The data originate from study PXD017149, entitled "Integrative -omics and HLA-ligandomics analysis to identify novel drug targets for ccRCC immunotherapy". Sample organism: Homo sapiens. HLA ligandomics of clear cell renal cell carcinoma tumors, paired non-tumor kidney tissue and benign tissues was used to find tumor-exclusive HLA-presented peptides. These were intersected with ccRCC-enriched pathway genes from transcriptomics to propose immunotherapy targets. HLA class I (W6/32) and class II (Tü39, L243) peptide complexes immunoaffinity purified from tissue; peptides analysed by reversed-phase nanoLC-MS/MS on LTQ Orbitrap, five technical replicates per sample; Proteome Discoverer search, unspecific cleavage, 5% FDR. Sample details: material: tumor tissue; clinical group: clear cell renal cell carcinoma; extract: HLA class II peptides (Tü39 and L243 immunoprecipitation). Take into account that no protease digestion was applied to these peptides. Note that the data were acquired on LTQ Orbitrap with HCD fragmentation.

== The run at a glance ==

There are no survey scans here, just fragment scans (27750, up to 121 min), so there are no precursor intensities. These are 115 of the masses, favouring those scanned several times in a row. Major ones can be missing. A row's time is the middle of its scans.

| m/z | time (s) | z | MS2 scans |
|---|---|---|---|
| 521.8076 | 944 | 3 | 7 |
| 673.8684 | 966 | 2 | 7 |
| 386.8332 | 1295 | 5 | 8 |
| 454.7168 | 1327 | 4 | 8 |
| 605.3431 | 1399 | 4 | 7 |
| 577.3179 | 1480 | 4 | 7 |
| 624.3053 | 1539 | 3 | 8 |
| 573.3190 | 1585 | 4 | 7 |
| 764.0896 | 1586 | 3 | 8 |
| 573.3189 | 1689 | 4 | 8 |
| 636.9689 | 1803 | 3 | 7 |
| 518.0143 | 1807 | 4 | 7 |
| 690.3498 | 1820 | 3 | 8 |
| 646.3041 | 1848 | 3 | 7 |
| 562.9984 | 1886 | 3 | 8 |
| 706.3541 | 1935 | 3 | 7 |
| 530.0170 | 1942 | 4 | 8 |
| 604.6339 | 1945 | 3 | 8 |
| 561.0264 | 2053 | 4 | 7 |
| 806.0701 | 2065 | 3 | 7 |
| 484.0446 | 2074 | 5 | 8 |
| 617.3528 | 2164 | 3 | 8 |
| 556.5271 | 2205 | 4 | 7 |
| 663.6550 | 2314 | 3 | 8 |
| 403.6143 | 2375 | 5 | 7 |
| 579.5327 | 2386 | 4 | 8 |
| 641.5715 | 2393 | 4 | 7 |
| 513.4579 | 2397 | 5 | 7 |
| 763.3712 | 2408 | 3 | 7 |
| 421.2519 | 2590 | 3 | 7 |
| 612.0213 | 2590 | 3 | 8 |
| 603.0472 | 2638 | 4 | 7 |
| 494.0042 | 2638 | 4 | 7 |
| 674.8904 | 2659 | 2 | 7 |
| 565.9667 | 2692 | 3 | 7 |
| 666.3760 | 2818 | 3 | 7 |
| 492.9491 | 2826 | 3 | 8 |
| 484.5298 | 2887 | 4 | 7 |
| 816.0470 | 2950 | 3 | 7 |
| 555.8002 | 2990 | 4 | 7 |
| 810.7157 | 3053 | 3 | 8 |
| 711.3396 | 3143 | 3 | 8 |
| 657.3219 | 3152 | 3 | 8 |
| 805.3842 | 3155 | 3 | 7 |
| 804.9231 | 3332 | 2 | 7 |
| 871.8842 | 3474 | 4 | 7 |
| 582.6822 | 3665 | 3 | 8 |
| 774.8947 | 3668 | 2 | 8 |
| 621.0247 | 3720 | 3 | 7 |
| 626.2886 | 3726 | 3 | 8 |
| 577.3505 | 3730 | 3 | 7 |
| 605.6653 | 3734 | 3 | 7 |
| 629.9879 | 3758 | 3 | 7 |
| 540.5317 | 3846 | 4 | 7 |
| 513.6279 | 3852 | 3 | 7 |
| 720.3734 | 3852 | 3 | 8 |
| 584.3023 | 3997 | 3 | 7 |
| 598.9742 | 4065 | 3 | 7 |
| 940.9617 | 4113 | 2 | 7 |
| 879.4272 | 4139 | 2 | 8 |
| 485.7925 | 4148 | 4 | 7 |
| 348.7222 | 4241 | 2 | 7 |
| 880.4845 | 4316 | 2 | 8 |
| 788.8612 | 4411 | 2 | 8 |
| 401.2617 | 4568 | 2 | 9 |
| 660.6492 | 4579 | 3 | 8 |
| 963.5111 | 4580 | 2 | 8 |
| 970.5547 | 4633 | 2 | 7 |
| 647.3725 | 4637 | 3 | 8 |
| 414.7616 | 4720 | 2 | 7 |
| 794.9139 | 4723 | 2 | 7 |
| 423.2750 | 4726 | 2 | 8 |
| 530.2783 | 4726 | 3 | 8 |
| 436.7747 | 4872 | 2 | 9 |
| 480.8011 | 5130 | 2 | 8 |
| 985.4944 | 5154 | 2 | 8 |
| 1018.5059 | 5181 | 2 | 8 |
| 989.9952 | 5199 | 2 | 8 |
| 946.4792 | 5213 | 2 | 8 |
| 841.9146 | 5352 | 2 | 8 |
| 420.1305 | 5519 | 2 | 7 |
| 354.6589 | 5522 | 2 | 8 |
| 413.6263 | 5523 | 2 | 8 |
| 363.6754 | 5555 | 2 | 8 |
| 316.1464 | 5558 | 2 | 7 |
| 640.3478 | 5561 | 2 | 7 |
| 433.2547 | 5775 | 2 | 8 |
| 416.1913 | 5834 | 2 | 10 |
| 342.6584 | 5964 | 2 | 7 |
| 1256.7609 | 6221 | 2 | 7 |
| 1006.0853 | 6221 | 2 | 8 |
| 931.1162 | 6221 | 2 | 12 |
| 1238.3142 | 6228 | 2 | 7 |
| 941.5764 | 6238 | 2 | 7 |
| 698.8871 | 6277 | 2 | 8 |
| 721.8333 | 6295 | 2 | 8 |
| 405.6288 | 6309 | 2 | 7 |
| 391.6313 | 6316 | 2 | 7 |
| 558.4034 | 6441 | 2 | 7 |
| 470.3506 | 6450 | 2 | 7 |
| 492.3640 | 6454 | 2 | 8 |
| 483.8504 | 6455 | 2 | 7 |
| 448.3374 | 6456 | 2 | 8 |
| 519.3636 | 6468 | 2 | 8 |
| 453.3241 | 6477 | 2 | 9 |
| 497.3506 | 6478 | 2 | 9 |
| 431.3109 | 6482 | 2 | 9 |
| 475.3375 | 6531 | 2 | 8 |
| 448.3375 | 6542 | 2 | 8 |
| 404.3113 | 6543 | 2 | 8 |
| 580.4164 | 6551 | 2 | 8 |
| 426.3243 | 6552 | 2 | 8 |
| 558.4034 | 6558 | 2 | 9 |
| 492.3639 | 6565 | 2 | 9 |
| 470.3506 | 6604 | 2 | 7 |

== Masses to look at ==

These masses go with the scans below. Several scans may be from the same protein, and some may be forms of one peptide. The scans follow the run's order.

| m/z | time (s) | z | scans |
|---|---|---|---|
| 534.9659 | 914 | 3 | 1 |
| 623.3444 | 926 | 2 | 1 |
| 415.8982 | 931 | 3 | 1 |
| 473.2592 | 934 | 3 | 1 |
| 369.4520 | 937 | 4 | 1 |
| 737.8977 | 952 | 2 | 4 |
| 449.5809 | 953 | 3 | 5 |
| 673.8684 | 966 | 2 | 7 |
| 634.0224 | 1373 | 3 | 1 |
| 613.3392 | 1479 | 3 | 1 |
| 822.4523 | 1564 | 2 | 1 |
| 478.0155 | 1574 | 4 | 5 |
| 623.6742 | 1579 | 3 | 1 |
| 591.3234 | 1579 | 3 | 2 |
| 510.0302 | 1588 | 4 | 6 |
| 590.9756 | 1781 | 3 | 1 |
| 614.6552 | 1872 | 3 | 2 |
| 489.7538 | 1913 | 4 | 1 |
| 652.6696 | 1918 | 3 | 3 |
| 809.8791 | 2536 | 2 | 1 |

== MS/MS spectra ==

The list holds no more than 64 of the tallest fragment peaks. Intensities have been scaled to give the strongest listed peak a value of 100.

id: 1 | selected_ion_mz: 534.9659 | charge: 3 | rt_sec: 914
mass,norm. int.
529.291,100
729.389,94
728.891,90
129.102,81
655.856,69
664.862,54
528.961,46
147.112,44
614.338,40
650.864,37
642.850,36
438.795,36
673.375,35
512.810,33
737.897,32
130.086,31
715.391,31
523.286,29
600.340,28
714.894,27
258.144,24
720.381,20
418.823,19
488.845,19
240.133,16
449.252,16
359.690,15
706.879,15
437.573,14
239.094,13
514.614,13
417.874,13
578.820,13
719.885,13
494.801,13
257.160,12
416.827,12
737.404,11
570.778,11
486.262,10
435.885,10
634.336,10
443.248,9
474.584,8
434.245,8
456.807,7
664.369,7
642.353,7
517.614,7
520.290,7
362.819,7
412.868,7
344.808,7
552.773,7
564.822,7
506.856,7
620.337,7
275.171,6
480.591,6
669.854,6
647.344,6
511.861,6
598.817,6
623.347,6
Annotated peaks: 147.112: y1 +K; 275.171: y2 +Q; 359.690: b7^2; 578.820: b12^2; 614.338: b13^2 +A; 664.862: b14^2 +T; 728.891: b15^2 +Q; 129.102: y1-H2O; 130.086: y1-NH3; 257.160: y2-H2O; 258.144: y2-NH3; 655.856: b14-H2O^2; 719.885: b15-H2O^2; 720.381: b15-NH3^2; 528.961: precursor-H2O^3; 529.291: precursor-NH3^3; 729.389: b15^2+i
Potential peptides:
1. GGGYRARPAKAAATQK	0.90

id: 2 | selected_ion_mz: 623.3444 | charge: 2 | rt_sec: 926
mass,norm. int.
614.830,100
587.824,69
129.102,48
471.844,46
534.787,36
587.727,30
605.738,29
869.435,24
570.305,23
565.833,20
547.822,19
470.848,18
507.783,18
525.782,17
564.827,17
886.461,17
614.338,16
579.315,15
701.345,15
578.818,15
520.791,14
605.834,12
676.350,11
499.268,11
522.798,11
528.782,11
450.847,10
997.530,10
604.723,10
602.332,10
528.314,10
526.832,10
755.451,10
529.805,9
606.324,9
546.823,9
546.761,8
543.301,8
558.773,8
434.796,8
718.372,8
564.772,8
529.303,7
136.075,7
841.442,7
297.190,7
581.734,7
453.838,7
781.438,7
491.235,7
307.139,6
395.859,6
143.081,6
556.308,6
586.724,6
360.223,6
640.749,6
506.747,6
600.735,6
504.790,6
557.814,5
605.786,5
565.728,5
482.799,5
Annotated peaks: 360.223: y4; 528.314: y6 +PA; 755.451: y8 +AR; 491.235: b5; 718.372: b7 +AR; 886.461: b9 +PA; 507.783: b10^2 +K; 543.301: b11^2 +A; 578.818: b12^2 +A; 143.081: y2-H2O; 529.303: y10-NH3^2; 557.814: y11-NH3^2; 701.345: b7-NH3; 869.435: b9-NH3; 997.530: b10-NH3; 499.268: b10-NH3^2; 534.787: b11-NH3^2; 570.305: b12-NH3^2; 614.338: precursor-H2O^2; 614.830: precursor-NH3^2; 297.190: internal PAK; 136.075: immonium Y; 529.805: y10-NH3^2+i; 579.315: b12^2+i
Potential peptides:
1. GGGYRARPAKAAA	0.99

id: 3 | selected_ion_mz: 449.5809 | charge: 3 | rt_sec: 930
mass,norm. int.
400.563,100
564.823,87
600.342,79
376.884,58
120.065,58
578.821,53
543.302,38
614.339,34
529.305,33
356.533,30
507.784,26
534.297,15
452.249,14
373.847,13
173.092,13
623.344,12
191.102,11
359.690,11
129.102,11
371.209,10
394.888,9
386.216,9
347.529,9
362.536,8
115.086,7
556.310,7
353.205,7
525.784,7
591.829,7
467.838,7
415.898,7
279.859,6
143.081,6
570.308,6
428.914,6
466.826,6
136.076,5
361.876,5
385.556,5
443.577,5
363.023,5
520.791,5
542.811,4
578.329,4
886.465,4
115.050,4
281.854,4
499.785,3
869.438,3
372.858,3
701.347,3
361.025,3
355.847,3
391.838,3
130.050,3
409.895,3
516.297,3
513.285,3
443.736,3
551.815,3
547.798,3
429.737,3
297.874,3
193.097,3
Relative to scan 2, the neutral mass is about 101.05 Da heavier. The peaks in common include that scan's b9, b10^2, b11^2 and b12^2.
Annotated peaks: 120.065: y1 +T; 191.102: y2 +A; 115.050: b2 +GG; 359.690: b7^2; 886.465: b9 +PA; 443.736: b9^2; 507.784: b10^2 +K; 543.302: b11^2 +A; 578.821: b12^2 +A; 614.339: b13^2 +A; 173.092: y2-H2O; 701.347: b7-NH3; 869.438: b9-NH3; 534.297: b11-H2O^2; 570.308: b12-NH3^2; 443.577: precursor-H2O^3; 136.076: immonium Y
Potential peptides:
1. GGGYRARPAKAAAT	0.99

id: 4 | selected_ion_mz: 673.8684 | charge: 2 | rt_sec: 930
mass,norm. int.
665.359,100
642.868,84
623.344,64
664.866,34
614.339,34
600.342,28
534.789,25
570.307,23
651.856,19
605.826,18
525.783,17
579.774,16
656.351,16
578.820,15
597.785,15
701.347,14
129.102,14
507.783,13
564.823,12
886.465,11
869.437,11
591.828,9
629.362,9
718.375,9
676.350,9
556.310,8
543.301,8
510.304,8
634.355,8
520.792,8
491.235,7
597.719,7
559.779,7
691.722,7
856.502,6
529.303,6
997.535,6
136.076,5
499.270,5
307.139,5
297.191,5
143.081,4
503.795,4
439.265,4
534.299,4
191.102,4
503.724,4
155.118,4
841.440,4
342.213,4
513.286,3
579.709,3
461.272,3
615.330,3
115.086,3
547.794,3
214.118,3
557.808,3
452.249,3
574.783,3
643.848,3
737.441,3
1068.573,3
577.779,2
Same neutral mass as scan 3, in a different charge state and at about the same time. Shared peaks include that scan's b9, b10^2, b11^2, b12^2, b13^2 and y2.
Annotated peaks: 191.102: y2 +AT; 461.272: y5 +KAA; 629.362: y7 +PA; 856.502: y9 +AR; 491.235: b5; 718.375: b7 +AR; 886.465: b9 +PA; 507.783: b10^2 +K; 543.301: b11^2 +A; 578.820: b12^2 +A; 614.339: b13^2 +A; 701.347: b7-NH3; 869.437: b9-NH3; 997.535: b10-NH3; 499.270: b10-NH3^2; 1068.573: b11-NH3; 534.299: b11-H2O^2; 534.789: b11-NH3^2; 570.307: b12-NH3^2; 605.826: b13-NH3^2; 664.866: precursor-H2O^2; 665.359: precursor-NH3^2; 115.086: internal AA-CO; 143.081: internal AA; 214.118: internal AAA; 297.191: internal PAK; 342.213: internal AKAA; 439.265: internal PAKAA; 510.304: internal PAKAAA; 136.076: immonium Y
Potential peptides:
1. GGGYRARPAKAAAT	0.99

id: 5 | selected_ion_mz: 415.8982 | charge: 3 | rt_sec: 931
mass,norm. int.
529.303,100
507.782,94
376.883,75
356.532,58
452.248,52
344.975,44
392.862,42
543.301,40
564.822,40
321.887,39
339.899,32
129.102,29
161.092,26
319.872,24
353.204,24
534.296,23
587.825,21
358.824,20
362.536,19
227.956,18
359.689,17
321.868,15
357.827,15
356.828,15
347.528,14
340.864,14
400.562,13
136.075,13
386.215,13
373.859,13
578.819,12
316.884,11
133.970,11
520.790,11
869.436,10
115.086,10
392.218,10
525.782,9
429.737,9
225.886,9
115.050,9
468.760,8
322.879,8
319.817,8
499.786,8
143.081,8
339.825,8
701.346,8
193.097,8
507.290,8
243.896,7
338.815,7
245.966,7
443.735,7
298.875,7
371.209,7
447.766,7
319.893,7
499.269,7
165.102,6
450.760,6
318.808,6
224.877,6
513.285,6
Same neutral mass as scan 2, at another charge and at about the same time. The peaks in common include that scan's b10^2, b11^2 and b12^2.
Annotated peaks: 161.092: y2 +AA; 115.050: b2 +GG; 359.689: b7^2; 443.735: b9^2 +PA; 507.782: b10^2 +K; 543.301: b11^2 +A; 578.819: b12^2 +A; 143.081: y2-H2O; 447.766: y9-NH3^2; 529.303: y10-NH3^2; 701.346: b7-NH3; 869.436: b9-NH3; 499.269: b10-NH3^2; 534.296: b11-H2O^2; 136.075: immonium Y
Potential peptides:
1. GGGYRARPAKAAA	0.99

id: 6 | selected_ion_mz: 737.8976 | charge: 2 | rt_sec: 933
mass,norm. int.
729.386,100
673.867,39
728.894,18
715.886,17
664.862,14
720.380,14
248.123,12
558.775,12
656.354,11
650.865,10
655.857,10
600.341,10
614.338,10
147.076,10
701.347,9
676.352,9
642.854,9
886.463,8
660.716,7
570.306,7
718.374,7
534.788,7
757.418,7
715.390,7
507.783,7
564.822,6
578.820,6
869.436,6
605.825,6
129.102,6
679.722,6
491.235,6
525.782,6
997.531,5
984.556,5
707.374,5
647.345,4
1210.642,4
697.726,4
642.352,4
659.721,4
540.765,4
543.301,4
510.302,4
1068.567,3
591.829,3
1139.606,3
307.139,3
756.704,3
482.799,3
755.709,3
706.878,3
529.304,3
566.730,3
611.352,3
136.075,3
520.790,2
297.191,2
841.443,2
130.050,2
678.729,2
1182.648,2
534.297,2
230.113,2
Relative to scan 4, the neutral mass is about 128.06 Da heavier. Shared peaks include scan 4's b5, b7, b9, b10^2, b11^2, b12^2 and b13^2. Moved by the same mass: that scan's y7 to 757.418 (y8 here), y9 to 984.556 (y10 here).
Annotated peaks: 147.076: y1 +Q; 248.123: y2 +T; 757.418: y8; 984.556: y10 +AR; 491.235: b5; 718.374: b7 +AR; 886.463: b9 +PA; 507.783: b10^2 +K; 543.301: b11^2 +A; 578.820: b12^2 +A; 614.338: b13^2 +A; 664.862: b14^2 +T; 130.050: y1-NH3; 230.113: y2-H2O; 642.352: y7-H2O; 701.347: b7-NH3; 869.436: b9-NH3; 997.531: b10-NH3; 1068.567: b11-NH3; 534.297: b11-H2O^2; 534.788: b11-NH3^2; 1139.606: b12-NH3; 570.306: b12-NH3^2; 1210.642: b13-NH3; 605.825: b13-NH3^2; 655.857: b14-H2O^2; 656.354: b14-NH3^2; 728.894: precursor-H2O^2; 729.386: precursor-NH3^2; 297.191: internal PAK; 510.302: internal PAKAAA; 136.075: immonium Y
Potential peptides:
1. GGGYRARPAKAAATQ	0.99

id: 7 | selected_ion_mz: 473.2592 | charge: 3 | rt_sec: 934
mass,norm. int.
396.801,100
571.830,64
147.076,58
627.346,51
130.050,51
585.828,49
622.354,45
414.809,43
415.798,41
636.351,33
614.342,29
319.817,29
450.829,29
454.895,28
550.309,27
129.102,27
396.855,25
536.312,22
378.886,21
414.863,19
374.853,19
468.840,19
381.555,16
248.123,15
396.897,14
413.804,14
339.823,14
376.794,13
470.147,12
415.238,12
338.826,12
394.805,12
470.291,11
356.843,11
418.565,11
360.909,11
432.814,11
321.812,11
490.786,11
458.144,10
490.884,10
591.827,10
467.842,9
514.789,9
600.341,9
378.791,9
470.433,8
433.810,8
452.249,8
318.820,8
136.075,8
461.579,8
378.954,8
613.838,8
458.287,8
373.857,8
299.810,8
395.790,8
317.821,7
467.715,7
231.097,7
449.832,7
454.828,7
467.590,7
Against scan 6, the neutral mass is about 57.02 Da lighter. Recurring here: scan 6's y1 and y2. Shifted by that mass, divided by the ion's charge: that scan's b11^2 to 514.789 (b10^2 here), b12^2 to 550.309 (b11^2 here), b13^2 to 585.828 (b12^2 here), b14^2 to 636.351 (b13^2 here).
Annotated peaks: 147.076: y1 +Q; 248.123: y2 +T; 514.789: b10^2; 550.309: b11^2 +A; 585.828: b12^2 +A; 636.351: b13^2 +T; 130.050: y1-NH3; 231.097: y2-NH3; 627.346: b13-H2O^2; 136.075: immonium Y
Potential peptides:
1. GGYRARPAKAAATQ	0.90

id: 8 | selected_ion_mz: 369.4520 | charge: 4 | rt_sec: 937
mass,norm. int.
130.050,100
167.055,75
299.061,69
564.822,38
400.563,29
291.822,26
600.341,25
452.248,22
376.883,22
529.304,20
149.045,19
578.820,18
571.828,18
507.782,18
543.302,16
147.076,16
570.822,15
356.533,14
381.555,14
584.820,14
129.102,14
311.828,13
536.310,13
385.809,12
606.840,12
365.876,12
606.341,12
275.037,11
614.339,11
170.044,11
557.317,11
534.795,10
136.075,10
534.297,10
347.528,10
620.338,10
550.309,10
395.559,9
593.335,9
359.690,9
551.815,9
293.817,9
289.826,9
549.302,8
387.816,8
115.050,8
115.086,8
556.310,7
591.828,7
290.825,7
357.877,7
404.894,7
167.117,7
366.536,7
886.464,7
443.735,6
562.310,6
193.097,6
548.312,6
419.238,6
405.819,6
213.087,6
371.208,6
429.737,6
The same neutral mass as scan 6, at another charge and at about the same time. Recurring here: that scan's b9, b10^2, b11^2, b12^2, b13^2 and y1.
Annotated peaks: 147.076: y1 +Q; 115.050: b2 +GG; 359.690: b7^2; 886.464: b9 +PA; 443.735: b9^2; 507.782: b10^2 +K; 543.302: b11^2 +A; 578.820: b12^2 +A; 614.339: b13^2 +A; 130.050: y1-NH3; 534.297: b11-H2O^2; 136.075: immonium Y; 534.795: b11-H2O^2+i
Potential peptides:
1. GGGYRARPAKAAATQ	0.99

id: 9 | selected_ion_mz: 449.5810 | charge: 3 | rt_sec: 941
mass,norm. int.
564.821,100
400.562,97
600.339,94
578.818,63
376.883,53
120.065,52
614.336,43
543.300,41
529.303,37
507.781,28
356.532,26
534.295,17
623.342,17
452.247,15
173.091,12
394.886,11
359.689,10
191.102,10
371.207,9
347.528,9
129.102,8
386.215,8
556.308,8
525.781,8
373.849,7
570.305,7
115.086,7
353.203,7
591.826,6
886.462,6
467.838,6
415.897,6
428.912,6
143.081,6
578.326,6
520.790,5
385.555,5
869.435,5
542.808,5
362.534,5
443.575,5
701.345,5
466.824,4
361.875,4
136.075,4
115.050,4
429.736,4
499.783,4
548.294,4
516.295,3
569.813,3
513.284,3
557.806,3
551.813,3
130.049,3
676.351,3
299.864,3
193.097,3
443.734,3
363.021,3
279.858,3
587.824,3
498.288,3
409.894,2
Same precursor as scan 3 and at about the same time. Recurring here: scan 3's b9, b9^2, b10^2, b11^2, b12^2, b13^2, y1 and y2.
Annotated peaks: 120.065: y1 +T; 191.102: y2 +A; 115.050: b2 +GG; 359.689: b7^2; 886.462: b9 +PA; 443.734: b9^2; 507.781: b10^2 +K; 543.300: b11^2 +A; 578.818: b12^2 +A; 614.336: b13^2 +A; 173.091: y2-H2O; 498.288: y10-NH3^2; 701.345: b7-NH3; 869.435: b9-NH3; 534.295: b11-H2O^2; 569.813: b12-H2O^2; 570.305: b12-NH3^2; 443.575: precursor-H2O^3; 136.075: immonium Y
Potential peptides:
1. GGGYRARPAKAAAT	0.99

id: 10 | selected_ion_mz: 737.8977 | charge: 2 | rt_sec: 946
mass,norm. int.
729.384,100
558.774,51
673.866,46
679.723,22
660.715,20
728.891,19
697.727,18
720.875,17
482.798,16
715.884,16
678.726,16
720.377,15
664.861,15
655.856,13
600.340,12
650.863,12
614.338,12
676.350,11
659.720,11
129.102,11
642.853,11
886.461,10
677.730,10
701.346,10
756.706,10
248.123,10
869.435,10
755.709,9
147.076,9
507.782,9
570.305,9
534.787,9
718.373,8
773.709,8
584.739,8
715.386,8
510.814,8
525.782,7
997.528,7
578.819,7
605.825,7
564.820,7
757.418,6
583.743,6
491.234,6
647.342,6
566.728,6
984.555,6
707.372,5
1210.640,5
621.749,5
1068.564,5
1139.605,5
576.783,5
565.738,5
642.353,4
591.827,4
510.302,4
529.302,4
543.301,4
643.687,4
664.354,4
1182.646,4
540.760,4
The same precursor as scan 6 and at about the same time. Recurring here: that scan's b11^2, b12^2, b13^2, b14^2, y1, y2, y8 and y10.
Annotated peaks: 147.076: y1 +Q; 248.123: y2 +T; 757.418: y8; 984.555: y10 +AR; 491.234: b5; 718.373: b7 +AR; 886.461: b9 +PA; 507.782: b10^2 +K; 543.301: b11^2 +A; 578.819: b12^2 +A; 614.338: b13^2 +A; 664.861: b14^2 +T; 642.353: y7-H2O; 701.346: b7-NH3; 869.435: b9-NH3; 997.528: b10-NH3; 1068.564: b11-NH3; 534.787: b11-NH3^2; 1139.605: b12-NH3; 570.305: b12-NH3^2; 1210.640: b13-NH3; 605.825: b13-NH3^2; 655.856: b14-H2O^2; 728.891: precursor-H2O^2; 729.384: precursor-NH3^2; 510.302: internal PAKAAA
Potential peptides:
1. GGGYRARPAKAAATQ	0.99

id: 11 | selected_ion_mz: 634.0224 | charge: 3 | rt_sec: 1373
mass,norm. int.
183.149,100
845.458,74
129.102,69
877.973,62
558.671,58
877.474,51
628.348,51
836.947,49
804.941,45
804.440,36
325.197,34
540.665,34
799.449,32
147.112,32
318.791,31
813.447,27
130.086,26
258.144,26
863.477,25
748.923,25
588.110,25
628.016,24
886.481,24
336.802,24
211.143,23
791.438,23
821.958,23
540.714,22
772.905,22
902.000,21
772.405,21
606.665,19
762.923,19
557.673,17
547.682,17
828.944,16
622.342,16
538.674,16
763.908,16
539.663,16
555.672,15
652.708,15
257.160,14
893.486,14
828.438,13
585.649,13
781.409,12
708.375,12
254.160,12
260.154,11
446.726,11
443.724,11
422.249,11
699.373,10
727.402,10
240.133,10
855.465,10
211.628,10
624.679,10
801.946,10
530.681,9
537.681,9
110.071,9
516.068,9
Relative to scan 1, the neutral mass is about 297.17 Da heavier. Shared peaks include that scan's y1. Shifted by that mass, divided by the ion's charge: scan 1's b12^2 to 727.402 (b15^2 here), b13^2 to 762.923 (b16^2 here), b14^2 to 813.447 (b17^2 here), b15^2 to 877.474 (b18^2 here).
Annotated peaks: 147.112: y1 +K; 801.946: y16^2; 845.458: y17^2 +S; 902.000: y18^2 +I; 211.143: b2 +PI; 727.402: b15^2; 762.923: b16^2 +A; 813.447: b17^2 +T; 877.474: b18^2 +Q; 129.102: y1-H2O; 130.086: y1-NH3; 257.160: y2-H2O; 258.144: y2-NH3; 836.947: y17-NH3^2; 893.486: y18-NH3^2; 804.440: b17-H2O^2; 183.149: a2; 628.016: precursor-H2O^3; 628.348: precursor-NH3^3; 254.160: internal RP; 325.197: internal ARP; 804.941: b17-H2O^2+i; 877.973: b18^2+i
Potential peptides:
1. PISGGGYRARPAKAAATQK	0.90

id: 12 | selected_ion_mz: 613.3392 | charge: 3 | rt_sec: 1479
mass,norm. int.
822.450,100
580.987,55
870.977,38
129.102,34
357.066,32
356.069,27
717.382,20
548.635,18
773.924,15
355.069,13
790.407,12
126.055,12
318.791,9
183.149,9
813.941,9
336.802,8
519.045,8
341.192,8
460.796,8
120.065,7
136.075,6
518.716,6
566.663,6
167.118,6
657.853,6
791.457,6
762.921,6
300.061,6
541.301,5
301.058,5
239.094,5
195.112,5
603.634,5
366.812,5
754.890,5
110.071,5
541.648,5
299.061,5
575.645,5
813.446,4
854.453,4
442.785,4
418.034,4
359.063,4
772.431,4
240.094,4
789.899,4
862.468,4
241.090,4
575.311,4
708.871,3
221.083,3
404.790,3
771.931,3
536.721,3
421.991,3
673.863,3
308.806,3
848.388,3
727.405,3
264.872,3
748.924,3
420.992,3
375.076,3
Annotated peaks: 120.065: y1 +T; 673.863: y14^2; 717.382: y15^2 +S; 773.924: y16^2 +I; 822.450: y17^2 +P; 548.635: y17^3; 870.977: y18^2 +P; 580.987: y18^3; 195.112: b2 +PP; 708.871: y15-NH3^2; 813.446: y17-H2O^2; 813.941: y17-NH3^2; 862.468: y18-NH3^2; 167.118: a2; 136.075: immonium Y
Potential peptides:
1. PPPISGGGYRARPAKAAAT	0.90

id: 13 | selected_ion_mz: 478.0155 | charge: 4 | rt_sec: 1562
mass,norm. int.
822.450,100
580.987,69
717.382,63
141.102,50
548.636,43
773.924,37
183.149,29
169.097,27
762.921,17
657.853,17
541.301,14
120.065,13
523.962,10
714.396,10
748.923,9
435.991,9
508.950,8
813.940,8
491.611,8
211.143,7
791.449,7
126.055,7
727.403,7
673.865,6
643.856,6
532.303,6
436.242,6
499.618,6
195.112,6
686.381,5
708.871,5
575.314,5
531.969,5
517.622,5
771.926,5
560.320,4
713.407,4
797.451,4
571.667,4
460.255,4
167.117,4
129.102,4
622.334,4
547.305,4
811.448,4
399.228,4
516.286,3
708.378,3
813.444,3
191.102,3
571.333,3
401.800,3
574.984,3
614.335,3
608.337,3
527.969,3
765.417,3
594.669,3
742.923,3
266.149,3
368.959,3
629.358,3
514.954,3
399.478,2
Compared with scan 12, this peptide measures about 71.04 Da heavier. Recurring here: that scan's y1, y14^2, y15^2, y16^2, y17^2, y17^3 and y18^3. Shifted by that mass: that scan's b2 to 266.149 (b3 here).
Annotated peaks: 120.065: y1 +T; 191.102: y2 +A; 532.303: y6; 629.358: y7 +P; 673.865: y14^2; 717.382: y15^2 +S; 773.924: y16^2 +I; 516.286: y16^3; 822.450: y17^2 +P; 548.636: y17^3; 580.987: y18^3 +P; 435.991: y18^4; 460.255: y19^4 +P; 169.097: b2 +AP; 266.149: b3 +P; 608.337: y12-NH3^2; 708.378: y15-H2O^2; 708.871: y15-NH3^2; 765.417: y16-NH3^2; 813.444: y17-H2O^2; 813.940: y17-NH3^2; 141.102: a2; 167.117: internal PP-CO; 183.149: internal PI-CO; 195.112: internal PP; 211.143: internal PI; 547.305: internal YRAR; 436.242: y18^4+i
Potential peptides:
1. APPPISGGGYRARPAKAAAT	0.90

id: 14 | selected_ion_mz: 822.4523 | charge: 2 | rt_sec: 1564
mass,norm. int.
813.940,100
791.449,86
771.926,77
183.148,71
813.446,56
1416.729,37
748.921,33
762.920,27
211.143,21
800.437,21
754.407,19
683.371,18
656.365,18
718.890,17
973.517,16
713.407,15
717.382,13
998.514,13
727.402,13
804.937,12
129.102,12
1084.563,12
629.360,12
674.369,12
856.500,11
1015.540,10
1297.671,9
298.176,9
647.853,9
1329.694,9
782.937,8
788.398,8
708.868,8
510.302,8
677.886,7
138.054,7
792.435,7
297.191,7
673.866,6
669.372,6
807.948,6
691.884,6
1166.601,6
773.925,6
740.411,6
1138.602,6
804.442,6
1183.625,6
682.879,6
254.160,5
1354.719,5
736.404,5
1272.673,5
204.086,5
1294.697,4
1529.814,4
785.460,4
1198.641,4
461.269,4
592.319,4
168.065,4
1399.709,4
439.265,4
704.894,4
Against scan 12, the neutral mass is about 194.11 Da lighter. Shared peaks include that scan's y14^2, y15^2 and y16^2.
Annotated peaks: 461.269: y5; 629.360: y7 +PA; 785.460: y8 +R; 856.500: y9 +A; 673.866: y14^2; 717.382: y15^2 +S; 773.925: y16^2 +I; 211.143: b2 +PI; 298.176: b3 +S; 788.398: b8; 1015.540: b10 +AR; 1183.625: b12 +PA; 592.319: b12^2; 656.365: b13^2 +K; 691.884: b14^2 +A; 727.402: b15^2 +A; 762.920: b16^2 +A; 1272.673: y13-NH3; 1329.694: y14-NH3; 1416.729: y15-NH3; 708.868: y15-NH3^2; 1529.814: y16-NH3; 998.514: b10-NH3; 1166.601: b12-NH3; 1294.697: b13-NH3; 647.853: b13-NH3^2; 682.879: b14-H2O^2; 683.371: b14-NH3^2; 718.890: b15-NH3^2; 754.407: b16-NH3^2; 183.148: a2; 813.446: precursor-H2O^2; 813.940: precursor-NH3^2; 254.160: internal RP; 297.191: internal PAK; 439.265: internal PAKAA; 510.302: internal PAKAAA
Potential peptides:
1. PISGGGYRARPAKAAAT	0.99

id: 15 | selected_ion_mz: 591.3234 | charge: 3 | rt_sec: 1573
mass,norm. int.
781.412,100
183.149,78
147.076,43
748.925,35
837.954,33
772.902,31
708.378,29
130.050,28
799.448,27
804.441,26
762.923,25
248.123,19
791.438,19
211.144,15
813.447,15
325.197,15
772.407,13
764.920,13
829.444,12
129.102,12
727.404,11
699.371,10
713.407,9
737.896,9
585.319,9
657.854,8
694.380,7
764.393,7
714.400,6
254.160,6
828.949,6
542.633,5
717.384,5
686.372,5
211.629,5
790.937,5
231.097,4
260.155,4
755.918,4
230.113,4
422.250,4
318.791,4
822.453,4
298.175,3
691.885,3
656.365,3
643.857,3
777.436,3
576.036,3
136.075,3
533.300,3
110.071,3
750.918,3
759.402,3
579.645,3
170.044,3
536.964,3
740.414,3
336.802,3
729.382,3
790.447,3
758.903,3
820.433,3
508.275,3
Against scan 14, the neutral mass is about 128.06 Da heavier. Shared peaks include that scan's b2, b3, b13^2, b14^2, b15^2 and b16^2. Moved by the same mass, divided by the ion's charge: scan 14's y14^2 to 737.896 (y15^2 here), y15^2 to 781.412 (y16^2 here), y16^2 to 837.954 (y17^2 here).
Annotated peaks: 147.076: y1 +Q; 248.123: y2 +T; 737.896: y15^2; 781.412: y16^2 +S; 837.954: y17^2 +I; 211.144: b2 +PI; 298.175: b3 +S; 508.275: b10^2; 656.365: b13^2 +PAK; 691.885: b14^2 +A; 727.404: b15^2 +A; 762.923: b16^2 +A; 813.447: b17^2 +T; 130.050: y1-NH3; 230.113: y2-H2O; 231.097: y2-NH3; 643.857: y12-NH3^2; 729.382: y15-NH3^2; 772.407: y16-H2O^2; 772.902: y16-NH3^2; 828.949: y17-H2O^2; 829.444: y17-NH3^2; 804.441: b17-H2O^2; 183.149: a2; 585.319: precursor-H2O^3; 254.160: internal RP; 325.197: internal ARP; 136.075: immonium Y
Potential peptides:
1. PISGGGYRARPAKAAATQ	0.99

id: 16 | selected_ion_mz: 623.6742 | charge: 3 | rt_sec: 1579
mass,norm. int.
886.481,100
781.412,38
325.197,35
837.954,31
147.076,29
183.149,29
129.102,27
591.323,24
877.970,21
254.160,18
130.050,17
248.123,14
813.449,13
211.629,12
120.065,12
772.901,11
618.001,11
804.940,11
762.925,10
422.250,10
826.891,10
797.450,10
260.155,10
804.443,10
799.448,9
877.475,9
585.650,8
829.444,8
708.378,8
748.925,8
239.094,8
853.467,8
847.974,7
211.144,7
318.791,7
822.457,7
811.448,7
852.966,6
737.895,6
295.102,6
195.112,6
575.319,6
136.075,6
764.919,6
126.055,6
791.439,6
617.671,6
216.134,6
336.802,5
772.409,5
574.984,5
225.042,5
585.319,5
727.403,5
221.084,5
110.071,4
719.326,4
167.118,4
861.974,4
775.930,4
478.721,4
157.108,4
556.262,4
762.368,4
Compared with scan 15, the neutral mass is about 97.05 Da heavier. Recurring here: scan 15's y1, y2, y15^2, y16^2 and y17^2. Shifted by that mass, divided by the ion's charge: that scan's b15^2 to 775.930 (b16^2 here), b16^2 to 811.448 (b17^2 here), b17^2 to 861.974 (b18^2 here).
Annotated peaks: 147.076: y1 +Q; 248.123: y2 +T; 737.895: y15^2; 781.412: y16^2 +S; 837.954: y17^2 +I; 886.481: y18^2 +P; 591.323: y18^3; 195.112: b2 +PP; 775.930: b16^2; 811.448: b17^2 +A; 861.974: b18^2 +T; 130.050: y1-NH3; 772.409: y16-H2O^2; 772.901: y16-NH3^2; 829.444: y17-NH3^2; 877.475: y18-H2O^2; 877.970: y18-NH3^2; 852.966: b18-H2O^2; 853.467: b18-NH3^2; 167.118: a2; 617.671: precursor-H2O^3; 618.001: precursor-NH3^3; 183.149: internal PI-CO; 211.144: internal PI; 254.160: internal RP; 325.197: internal ARP; 136.075: immonium Y
Potential peptides:
1. PPISGGGYRARPAKAAATQ	0.90

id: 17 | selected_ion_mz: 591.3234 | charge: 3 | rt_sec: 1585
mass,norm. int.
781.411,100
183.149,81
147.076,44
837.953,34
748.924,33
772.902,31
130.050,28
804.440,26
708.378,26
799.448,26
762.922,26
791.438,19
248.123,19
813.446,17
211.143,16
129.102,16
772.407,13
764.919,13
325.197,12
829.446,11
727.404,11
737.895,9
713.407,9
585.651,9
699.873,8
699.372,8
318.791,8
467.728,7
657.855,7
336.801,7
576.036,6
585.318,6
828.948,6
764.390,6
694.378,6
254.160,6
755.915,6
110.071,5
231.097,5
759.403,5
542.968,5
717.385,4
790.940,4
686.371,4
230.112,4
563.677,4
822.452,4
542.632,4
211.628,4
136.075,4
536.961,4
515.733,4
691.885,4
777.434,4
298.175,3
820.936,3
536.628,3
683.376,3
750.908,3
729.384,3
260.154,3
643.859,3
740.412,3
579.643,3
The same precursor as scan 15 and at about the same time. Recurring here: scan 15's b15^2, b16^2, b17^2, y1, y2, y15^2, y16^2 and y17^2.
Annotated peaks: 147.076: y1 +Q; 248.123: y2 +T; 737.895: y15^2; 781.411: y16^2 +S; 837.953: y17^2 +I; 211.143: b2 +PI; 298.175: b3 +S; 691.885: b14^2; 727.404: b15^2 +A; 762.922: b16^2 +A; 813.446: b17^2 +T; 130.050: y1-NH3; 230.112: y2-H2O; 231.097: y2-NH3; 729.384: y15-NH3^2; 772.407: y16-H2O^2; 772.902: y16-NH3^2; 828.948: y17-H2O^2; 829.446: y17-NH3^2; 683.376: b14-NH3^2; 804.440: b17-H2O^2; 183.149: a2; 585.318: precursor-H2O^3; 585.651: precursor-NH3^3; 254.160: internal RP; 325.197: internal ARP; 136.075: immonium Y
Potential peptides:
1. PISGGGYRARPAKAAATQ	0.90

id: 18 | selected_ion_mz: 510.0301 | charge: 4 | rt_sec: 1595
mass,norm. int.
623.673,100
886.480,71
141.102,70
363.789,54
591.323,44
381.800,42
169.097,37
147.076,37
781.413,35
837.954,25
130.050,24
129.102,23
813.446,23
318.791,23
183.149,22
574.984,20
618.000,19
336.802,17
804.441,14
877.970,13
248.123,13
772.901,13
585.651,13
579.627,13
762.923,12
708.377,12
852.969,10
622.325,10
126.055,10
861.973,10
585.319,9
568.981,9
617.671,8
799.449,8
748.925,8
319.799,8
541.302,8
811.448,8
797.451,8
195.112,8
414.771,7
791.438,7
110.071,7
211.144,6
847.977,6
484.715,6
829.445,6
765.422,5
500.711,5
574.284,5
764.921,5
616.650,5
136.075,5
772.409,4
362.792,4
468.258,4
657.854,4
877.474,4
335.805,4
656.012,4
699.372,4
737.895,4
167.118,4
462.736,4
Against scan 13, the neutral mass is about 128.06 Da heavier. Recurring here: that scan's b2. Moved by the same mass, divided by the ion's charge: that scan's y1 to 248.123 (y2 here), y14^2 to 737.895 (y15^2 here), y15^2 to 781.413 (y16^2 here), y16^2 to 837.954 (y17^2 here), y17^2 to 886.480 (y18^2 here).
Annotated peaks: 147.076: y1 +Q; 248.123: y2 +T; 737.895: y15^2; 781.413: y16^2 +S; 837.954: y17^2 +I; 886.480: y18^2 +P; 591.323: y18^3; 623.673: y19^3 +P; 169.097: b2 +AP; 130.050: y1-NH3; 772.409: y16-H2O^2; 772.901: y16-NH3^2; 829.445: y17-NH3^2; 877.474: y18-H2O^2; 877.970: y18-NH3^2; 141.102: a2; 167.118: internal PP-CO; 183.149: internal PI-CO; 195.112: internal PP; 211.144: internal PI; 136.075: immonium Y
Potential peptides:
1. APPPISGGGYRARPAKAAATQ	0.90

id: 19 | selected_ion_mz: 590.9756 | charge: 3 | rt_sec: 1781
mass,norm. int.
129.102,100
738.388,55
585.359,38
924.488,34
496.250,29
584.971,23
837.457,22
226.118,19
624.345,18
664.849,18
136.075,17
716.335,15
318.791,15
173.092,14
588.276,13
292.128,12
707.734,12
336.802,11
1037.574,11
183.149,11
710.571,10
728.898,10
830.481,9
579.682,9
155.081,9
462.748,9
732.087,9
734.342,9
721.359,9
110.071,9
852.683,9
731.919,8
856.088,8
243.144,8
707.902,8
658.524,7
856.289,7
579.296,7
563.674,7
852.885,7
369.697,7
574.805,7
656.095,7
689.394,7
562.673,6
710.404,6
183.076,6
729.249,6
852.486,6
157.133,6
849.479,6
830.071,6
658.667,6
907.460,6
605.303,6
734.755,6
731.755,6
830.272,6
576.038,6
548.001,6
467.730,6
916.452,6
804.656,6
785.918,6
Annotated peaks: 496.250: y4; 624.345: y5 +K; 738.388: y6 +N; 369.697: y6^2; 837.457: y7 +V; 924.488: y8 +S; 462.748: y8^2; 1037.574: y9 +I; 664.849: y11^2 +YQ; 728.898: y12^2 +K; 785.918: y13^2 +N; 734.342: b6; 467.730: b8^2 +IS; 721.359: y6-NH3; 907.460: y8-NH3; 574.805: y10-NH3^2; 183.076: b2-H2O; 588.276: b5-H2O; 716.335: b6-H2O; 916.452: b8-H2O; 173.092: a2; 584.971: precursor-H2O^3; 243.144: internal NK; 292.128: internal YQ; 136.075: immonium Y
Potential peptides:
1. EANKYQISVNKYRGT	0.99

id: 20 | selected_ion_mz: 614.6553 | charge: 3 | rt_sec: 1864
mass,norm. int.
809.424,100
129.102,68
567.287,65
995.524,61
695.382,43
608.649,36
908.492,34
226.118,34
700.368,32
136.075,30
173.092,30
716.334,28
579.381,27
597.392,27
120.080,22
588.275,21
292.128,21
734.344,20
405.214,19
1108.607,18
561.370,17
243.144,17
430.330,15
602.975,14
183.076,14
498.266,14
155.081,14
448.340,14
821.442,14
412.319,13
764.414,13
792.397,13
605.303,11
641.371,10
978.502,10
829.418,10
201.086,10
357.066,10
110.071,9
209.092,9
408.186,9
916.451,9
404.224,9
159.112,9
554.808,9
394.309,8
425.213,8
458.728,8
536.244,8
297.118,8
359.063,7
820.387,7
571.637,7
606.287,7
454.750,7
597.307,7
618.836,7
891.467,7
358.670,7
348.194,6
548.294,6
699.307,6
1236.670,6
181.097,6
Compared with scan 19, this peptide measures about 71.04 Da heavier. Shared peaks include that scan's b6. Moved by the same mass, divided by the ion's charge: that scan's y4 to 567.287 (y5 here), y5 to 695.382 (y6 here), y6 to 809.424 (y7 here), y6^2 to 405.214 (y7^2 here), y7 to 908.492 (y8 here).
Annotated peaks: 404.224: y4; 567.287: y5 +Y; 695.382: y6 +K; 348.194: y6^2; 809.424: y7 +N; 405.214: y7^2; 908.492: y8 +V; 454.750: y8^2; 995.524: y9 +S; 498.266: y9^2; 1108.607: y10 +I; 554.808: y10^2; 1236.670: y11 +Q; 618.836: y11^2; 700.368: y12^2 +Y; 764.414: y13^2 +K; 821.442: y14^2 +N; 571.637: y15^3 +A; 201.086: b2 +EA; 606.287: b5 +NKY; 734.344: b6 +Q; 792.397: y7-NH3; 891.467: y8-NH3; 978.502: y9-NH3; 183.076: b2-H2O; 297.118: b3-H2O; 425.213: b4-H2O; 588.275: b5-H2O; 716.334: b6-H2O; 358.670: b6-H2O^2; 829.418: b7-H2O; 916.451: b8-H2O; 458.728: b8-H2O^2; 173.092: a2; 608.649: precursor-H2O^3; 243.144: internal NK; 292.128: internal YQ; 136.075: immonium Y
Potential peptides:
1. EANKYQISVNKYRGTA	0.99

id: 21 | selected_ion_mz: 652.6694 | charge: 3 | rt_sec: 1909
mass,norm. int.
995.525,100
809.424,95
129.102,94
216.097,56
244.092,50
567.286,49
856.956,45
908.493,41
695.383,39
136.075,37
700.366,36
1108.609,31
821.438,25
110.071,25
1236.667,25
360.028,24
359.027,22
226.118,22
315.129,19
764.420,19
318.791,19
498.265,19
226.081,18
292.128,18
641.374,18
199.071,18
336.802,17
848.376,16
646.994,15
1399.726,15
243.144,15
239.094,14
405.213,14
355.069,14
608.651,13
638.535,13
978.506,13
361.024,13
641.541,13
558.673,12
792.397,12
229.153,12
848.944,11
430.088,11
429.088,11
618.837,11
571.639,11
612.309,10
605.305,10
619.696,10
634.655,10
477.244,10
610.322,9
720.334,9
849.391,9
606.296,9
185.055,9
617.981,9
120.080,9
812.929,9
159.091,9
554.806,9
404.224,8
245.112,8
Compared with scan 20, the neutral mass is about 114.04 Da heavier. Recurring here: scan 20's y10, y10^2, y11, y11^2, y12^2, y13^2, y14^2 and y15^3. Shifted by that mass: that scan's b2 to 315.129 (b3 here), b5 to 720.334 (b6 here).
Annotated peaks: 404.224: y4; 567.286: y5 +Y; 695.383: y6 +K; 809.424: y7 +N; 405.213: y7^2; 908.493: y8 +V; 995.525: y9 +S; 498.265: y9^2; 1108.609: y10 +I; 554.806: y10^2; 1236.667: y11 +Q; 618.837: y11^2; 1399.726: y12 +Y; 700.366: y12^2; 764.420: y13^2 +K; 821.438: y14^2 +N; 856.956: y15^2 +A; 571.639: y15^3; 244.092: b2 +NE; 315.129: b3 +A; 720.334: b6 +NKY; 792.397: y7-NH3; 978.506: y9-NH3; 610.322: y11-NH3^2; 812.929: y14-NH3^2; 226.081: b2-H2O; 216.097: a2; 646.994: precursor-NH3^3; 243.144: internal NK; 292.128: internal YQ; 477.244: internal ANKY; 136.075: immonium Y
Potential peptides:
1. NEANKYQISVNKYRGTA	0.99

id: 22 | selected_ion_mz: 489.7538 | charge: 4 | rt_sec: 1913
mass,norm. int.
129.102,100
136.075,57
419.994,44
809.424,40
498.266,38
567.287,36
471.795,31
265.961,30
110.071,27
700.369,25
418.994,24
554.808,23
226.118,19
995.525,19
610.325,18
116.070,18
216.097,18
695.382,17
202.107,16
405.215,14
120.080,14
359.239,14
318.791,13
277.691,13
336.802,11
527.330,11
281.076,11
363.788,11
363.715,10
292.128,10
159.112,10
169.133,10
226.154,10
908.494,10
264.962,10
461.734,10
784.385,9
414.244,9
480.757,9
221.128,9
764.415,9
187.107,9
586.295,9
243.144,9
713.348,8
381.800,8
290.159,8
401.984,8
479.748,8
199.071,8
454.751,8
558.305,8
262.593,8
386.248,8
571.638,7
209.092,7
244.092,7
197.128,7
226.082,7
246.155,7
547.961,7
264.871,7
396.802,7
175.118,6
Same neutral mass as scan 21, in a different charge state and at about the same time. Shared peaks include scan 21's y7^2, y8, y9, y9^2, y10^2, y12^2, y13^2 and y15^3.
Annotated peaks: 567.287: y5; 695.382: y6 +K; 809.424: y7 +N; 405.215: y7^2; 908.494: y8 +V; 454.751: y8^2; 995.525: y9 +S; 498.266: y9^2; 554.808: y10^2 +I; 700.369: y12^2 +YQ; 764.415: y13^2 +K; 547.961: y14^3 +N; 571.638: y15^3 +A; 244.092: b2 +NE; 610.325: y11-NH3^2; 226.082: b2-H2O; 216.097: a2; 136.075: immonium Y
Potential peptides:
1. NEANKYQISVNKYRGTA	0.99

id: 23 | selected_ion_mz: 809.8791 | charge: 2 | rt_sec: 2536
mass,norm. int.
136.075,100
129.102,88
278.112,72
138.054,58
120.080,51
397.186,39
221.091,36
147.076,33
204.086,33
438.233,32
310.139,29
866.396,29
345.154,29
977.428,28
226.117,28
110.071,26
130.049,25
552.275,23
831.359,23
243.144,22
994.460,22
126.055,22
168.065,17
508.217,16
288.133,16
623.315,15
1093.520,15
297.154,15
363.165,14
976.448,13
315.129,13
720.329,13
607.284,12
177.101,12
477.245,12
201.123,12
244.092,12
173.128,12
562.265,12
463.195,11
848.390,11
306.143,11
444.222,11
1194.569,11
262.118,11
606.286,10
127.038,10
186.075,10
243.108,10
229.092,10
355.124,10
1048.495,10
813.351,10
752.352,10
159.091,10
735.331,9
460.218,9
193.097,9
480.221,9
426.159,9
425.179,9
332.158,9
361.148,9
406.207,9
Annotated peaks: 147.076: y1 +Q; 310.139: y2 +Y; 438.233: y3 +K; 552.275: y4 +N; 623.315: y5 +A; 752.352: y6 +E; 866.396: y7 +N; 994.460: y8 +Q; 1093.520: y9 +V; 1194.569: y10 +T; 221.091: b2 +YG; 278.112: b3 +G; 425.179: b4 +F; 130.049: y1-NH3; 606.286: y5-NH3; 735.331: y6-NH3; 848.390: y7-H2O; 976.448: y8-H2O; 977.428: y8-NH3; 508.217: b5-H2O; 607.284: b6-H2O; 193.097: a2; 397.186: a4; 173.128: internal TV-CO; 201.123: internal TV; 243.108: internal QN; 243.144: internal NK; 244.092: internal NE; 262.118: internal GGF; 288.133: internal GFT-H2O; 306.143: internal GFT; 315.129: internal NEA; 363.165: internal GGFT; 406.207: internal NKY; 477.245: internal ANKY; 120.080: immonium F; 136.075: immonium Y
Potential peptides:
1. YGGFTVQNEANKYQ	0.99

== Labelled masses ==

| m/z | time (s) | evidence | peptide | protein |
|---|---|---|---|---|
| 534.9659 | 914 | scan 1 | GGGYRARPAKAAATQK | FGB |
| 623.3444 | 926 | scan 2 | GGGYRARPAKAAA | FGB |
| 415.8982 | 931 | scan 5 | GGGYRARPAKAAA | FGB |
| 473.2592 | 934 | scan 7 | GGYRARPAKAAATQ | FGB |
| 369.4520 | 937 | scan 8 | GGGYRARPAKAAATQ | FGB |
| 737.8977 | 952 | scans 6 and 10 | GGGYRARPAKAAATQ | FGB |
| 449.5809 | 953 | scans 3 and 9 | GGGYRARPAKAAAT | FGB |
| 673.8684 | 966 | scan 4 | GGGYRARPAKAAAT | FGB |
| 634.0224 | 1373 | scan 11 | PISGGGYRARPAKAAATQK | FGB |
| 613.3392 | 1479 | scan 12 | PPPISGGGYRARPAKAAAT | FGB |
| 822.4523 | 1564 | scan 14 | PISGGGYRARPAKAAAT | FGB |
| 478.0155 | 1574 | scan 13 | APPPISGGGYRARPAKAAAT | FGB |
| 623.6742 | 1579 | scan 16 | PPISGGGYRARPAKAAATQ | FGB |
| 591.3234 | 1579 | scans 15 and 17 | PISGGGYRARPAKAAATQ | FGB |
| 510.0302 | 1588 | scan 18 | APPPISGGGYRARPAKAAATQ | FGB |
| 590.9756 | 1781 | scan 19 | EANKYQISVNKYRGT | FGB |
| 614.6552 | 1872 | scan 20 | EANKYQISVNKYRGTA | FGB |
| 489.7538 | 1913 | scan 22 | NEANKYQISVNKYRGTA | FGB |
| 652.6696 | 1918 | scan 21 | NEANKYQISVNKYRGTA | FGB |
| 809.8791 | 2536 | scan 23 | YGGFTVQNEANKYQ | FGB |

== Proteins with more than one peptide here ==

- Scans 1, 2, 3, 4, 5, 6, 7, 8, 9, 10, 11, 12, 13, 14, 15, 16, 17, 18, 19, 20, 21, 22 and 23: 16 peptides of Fibrinogen beta chain (FGB, P02675). These scans cover residues 62-83 and 356-379 of its 491 residues.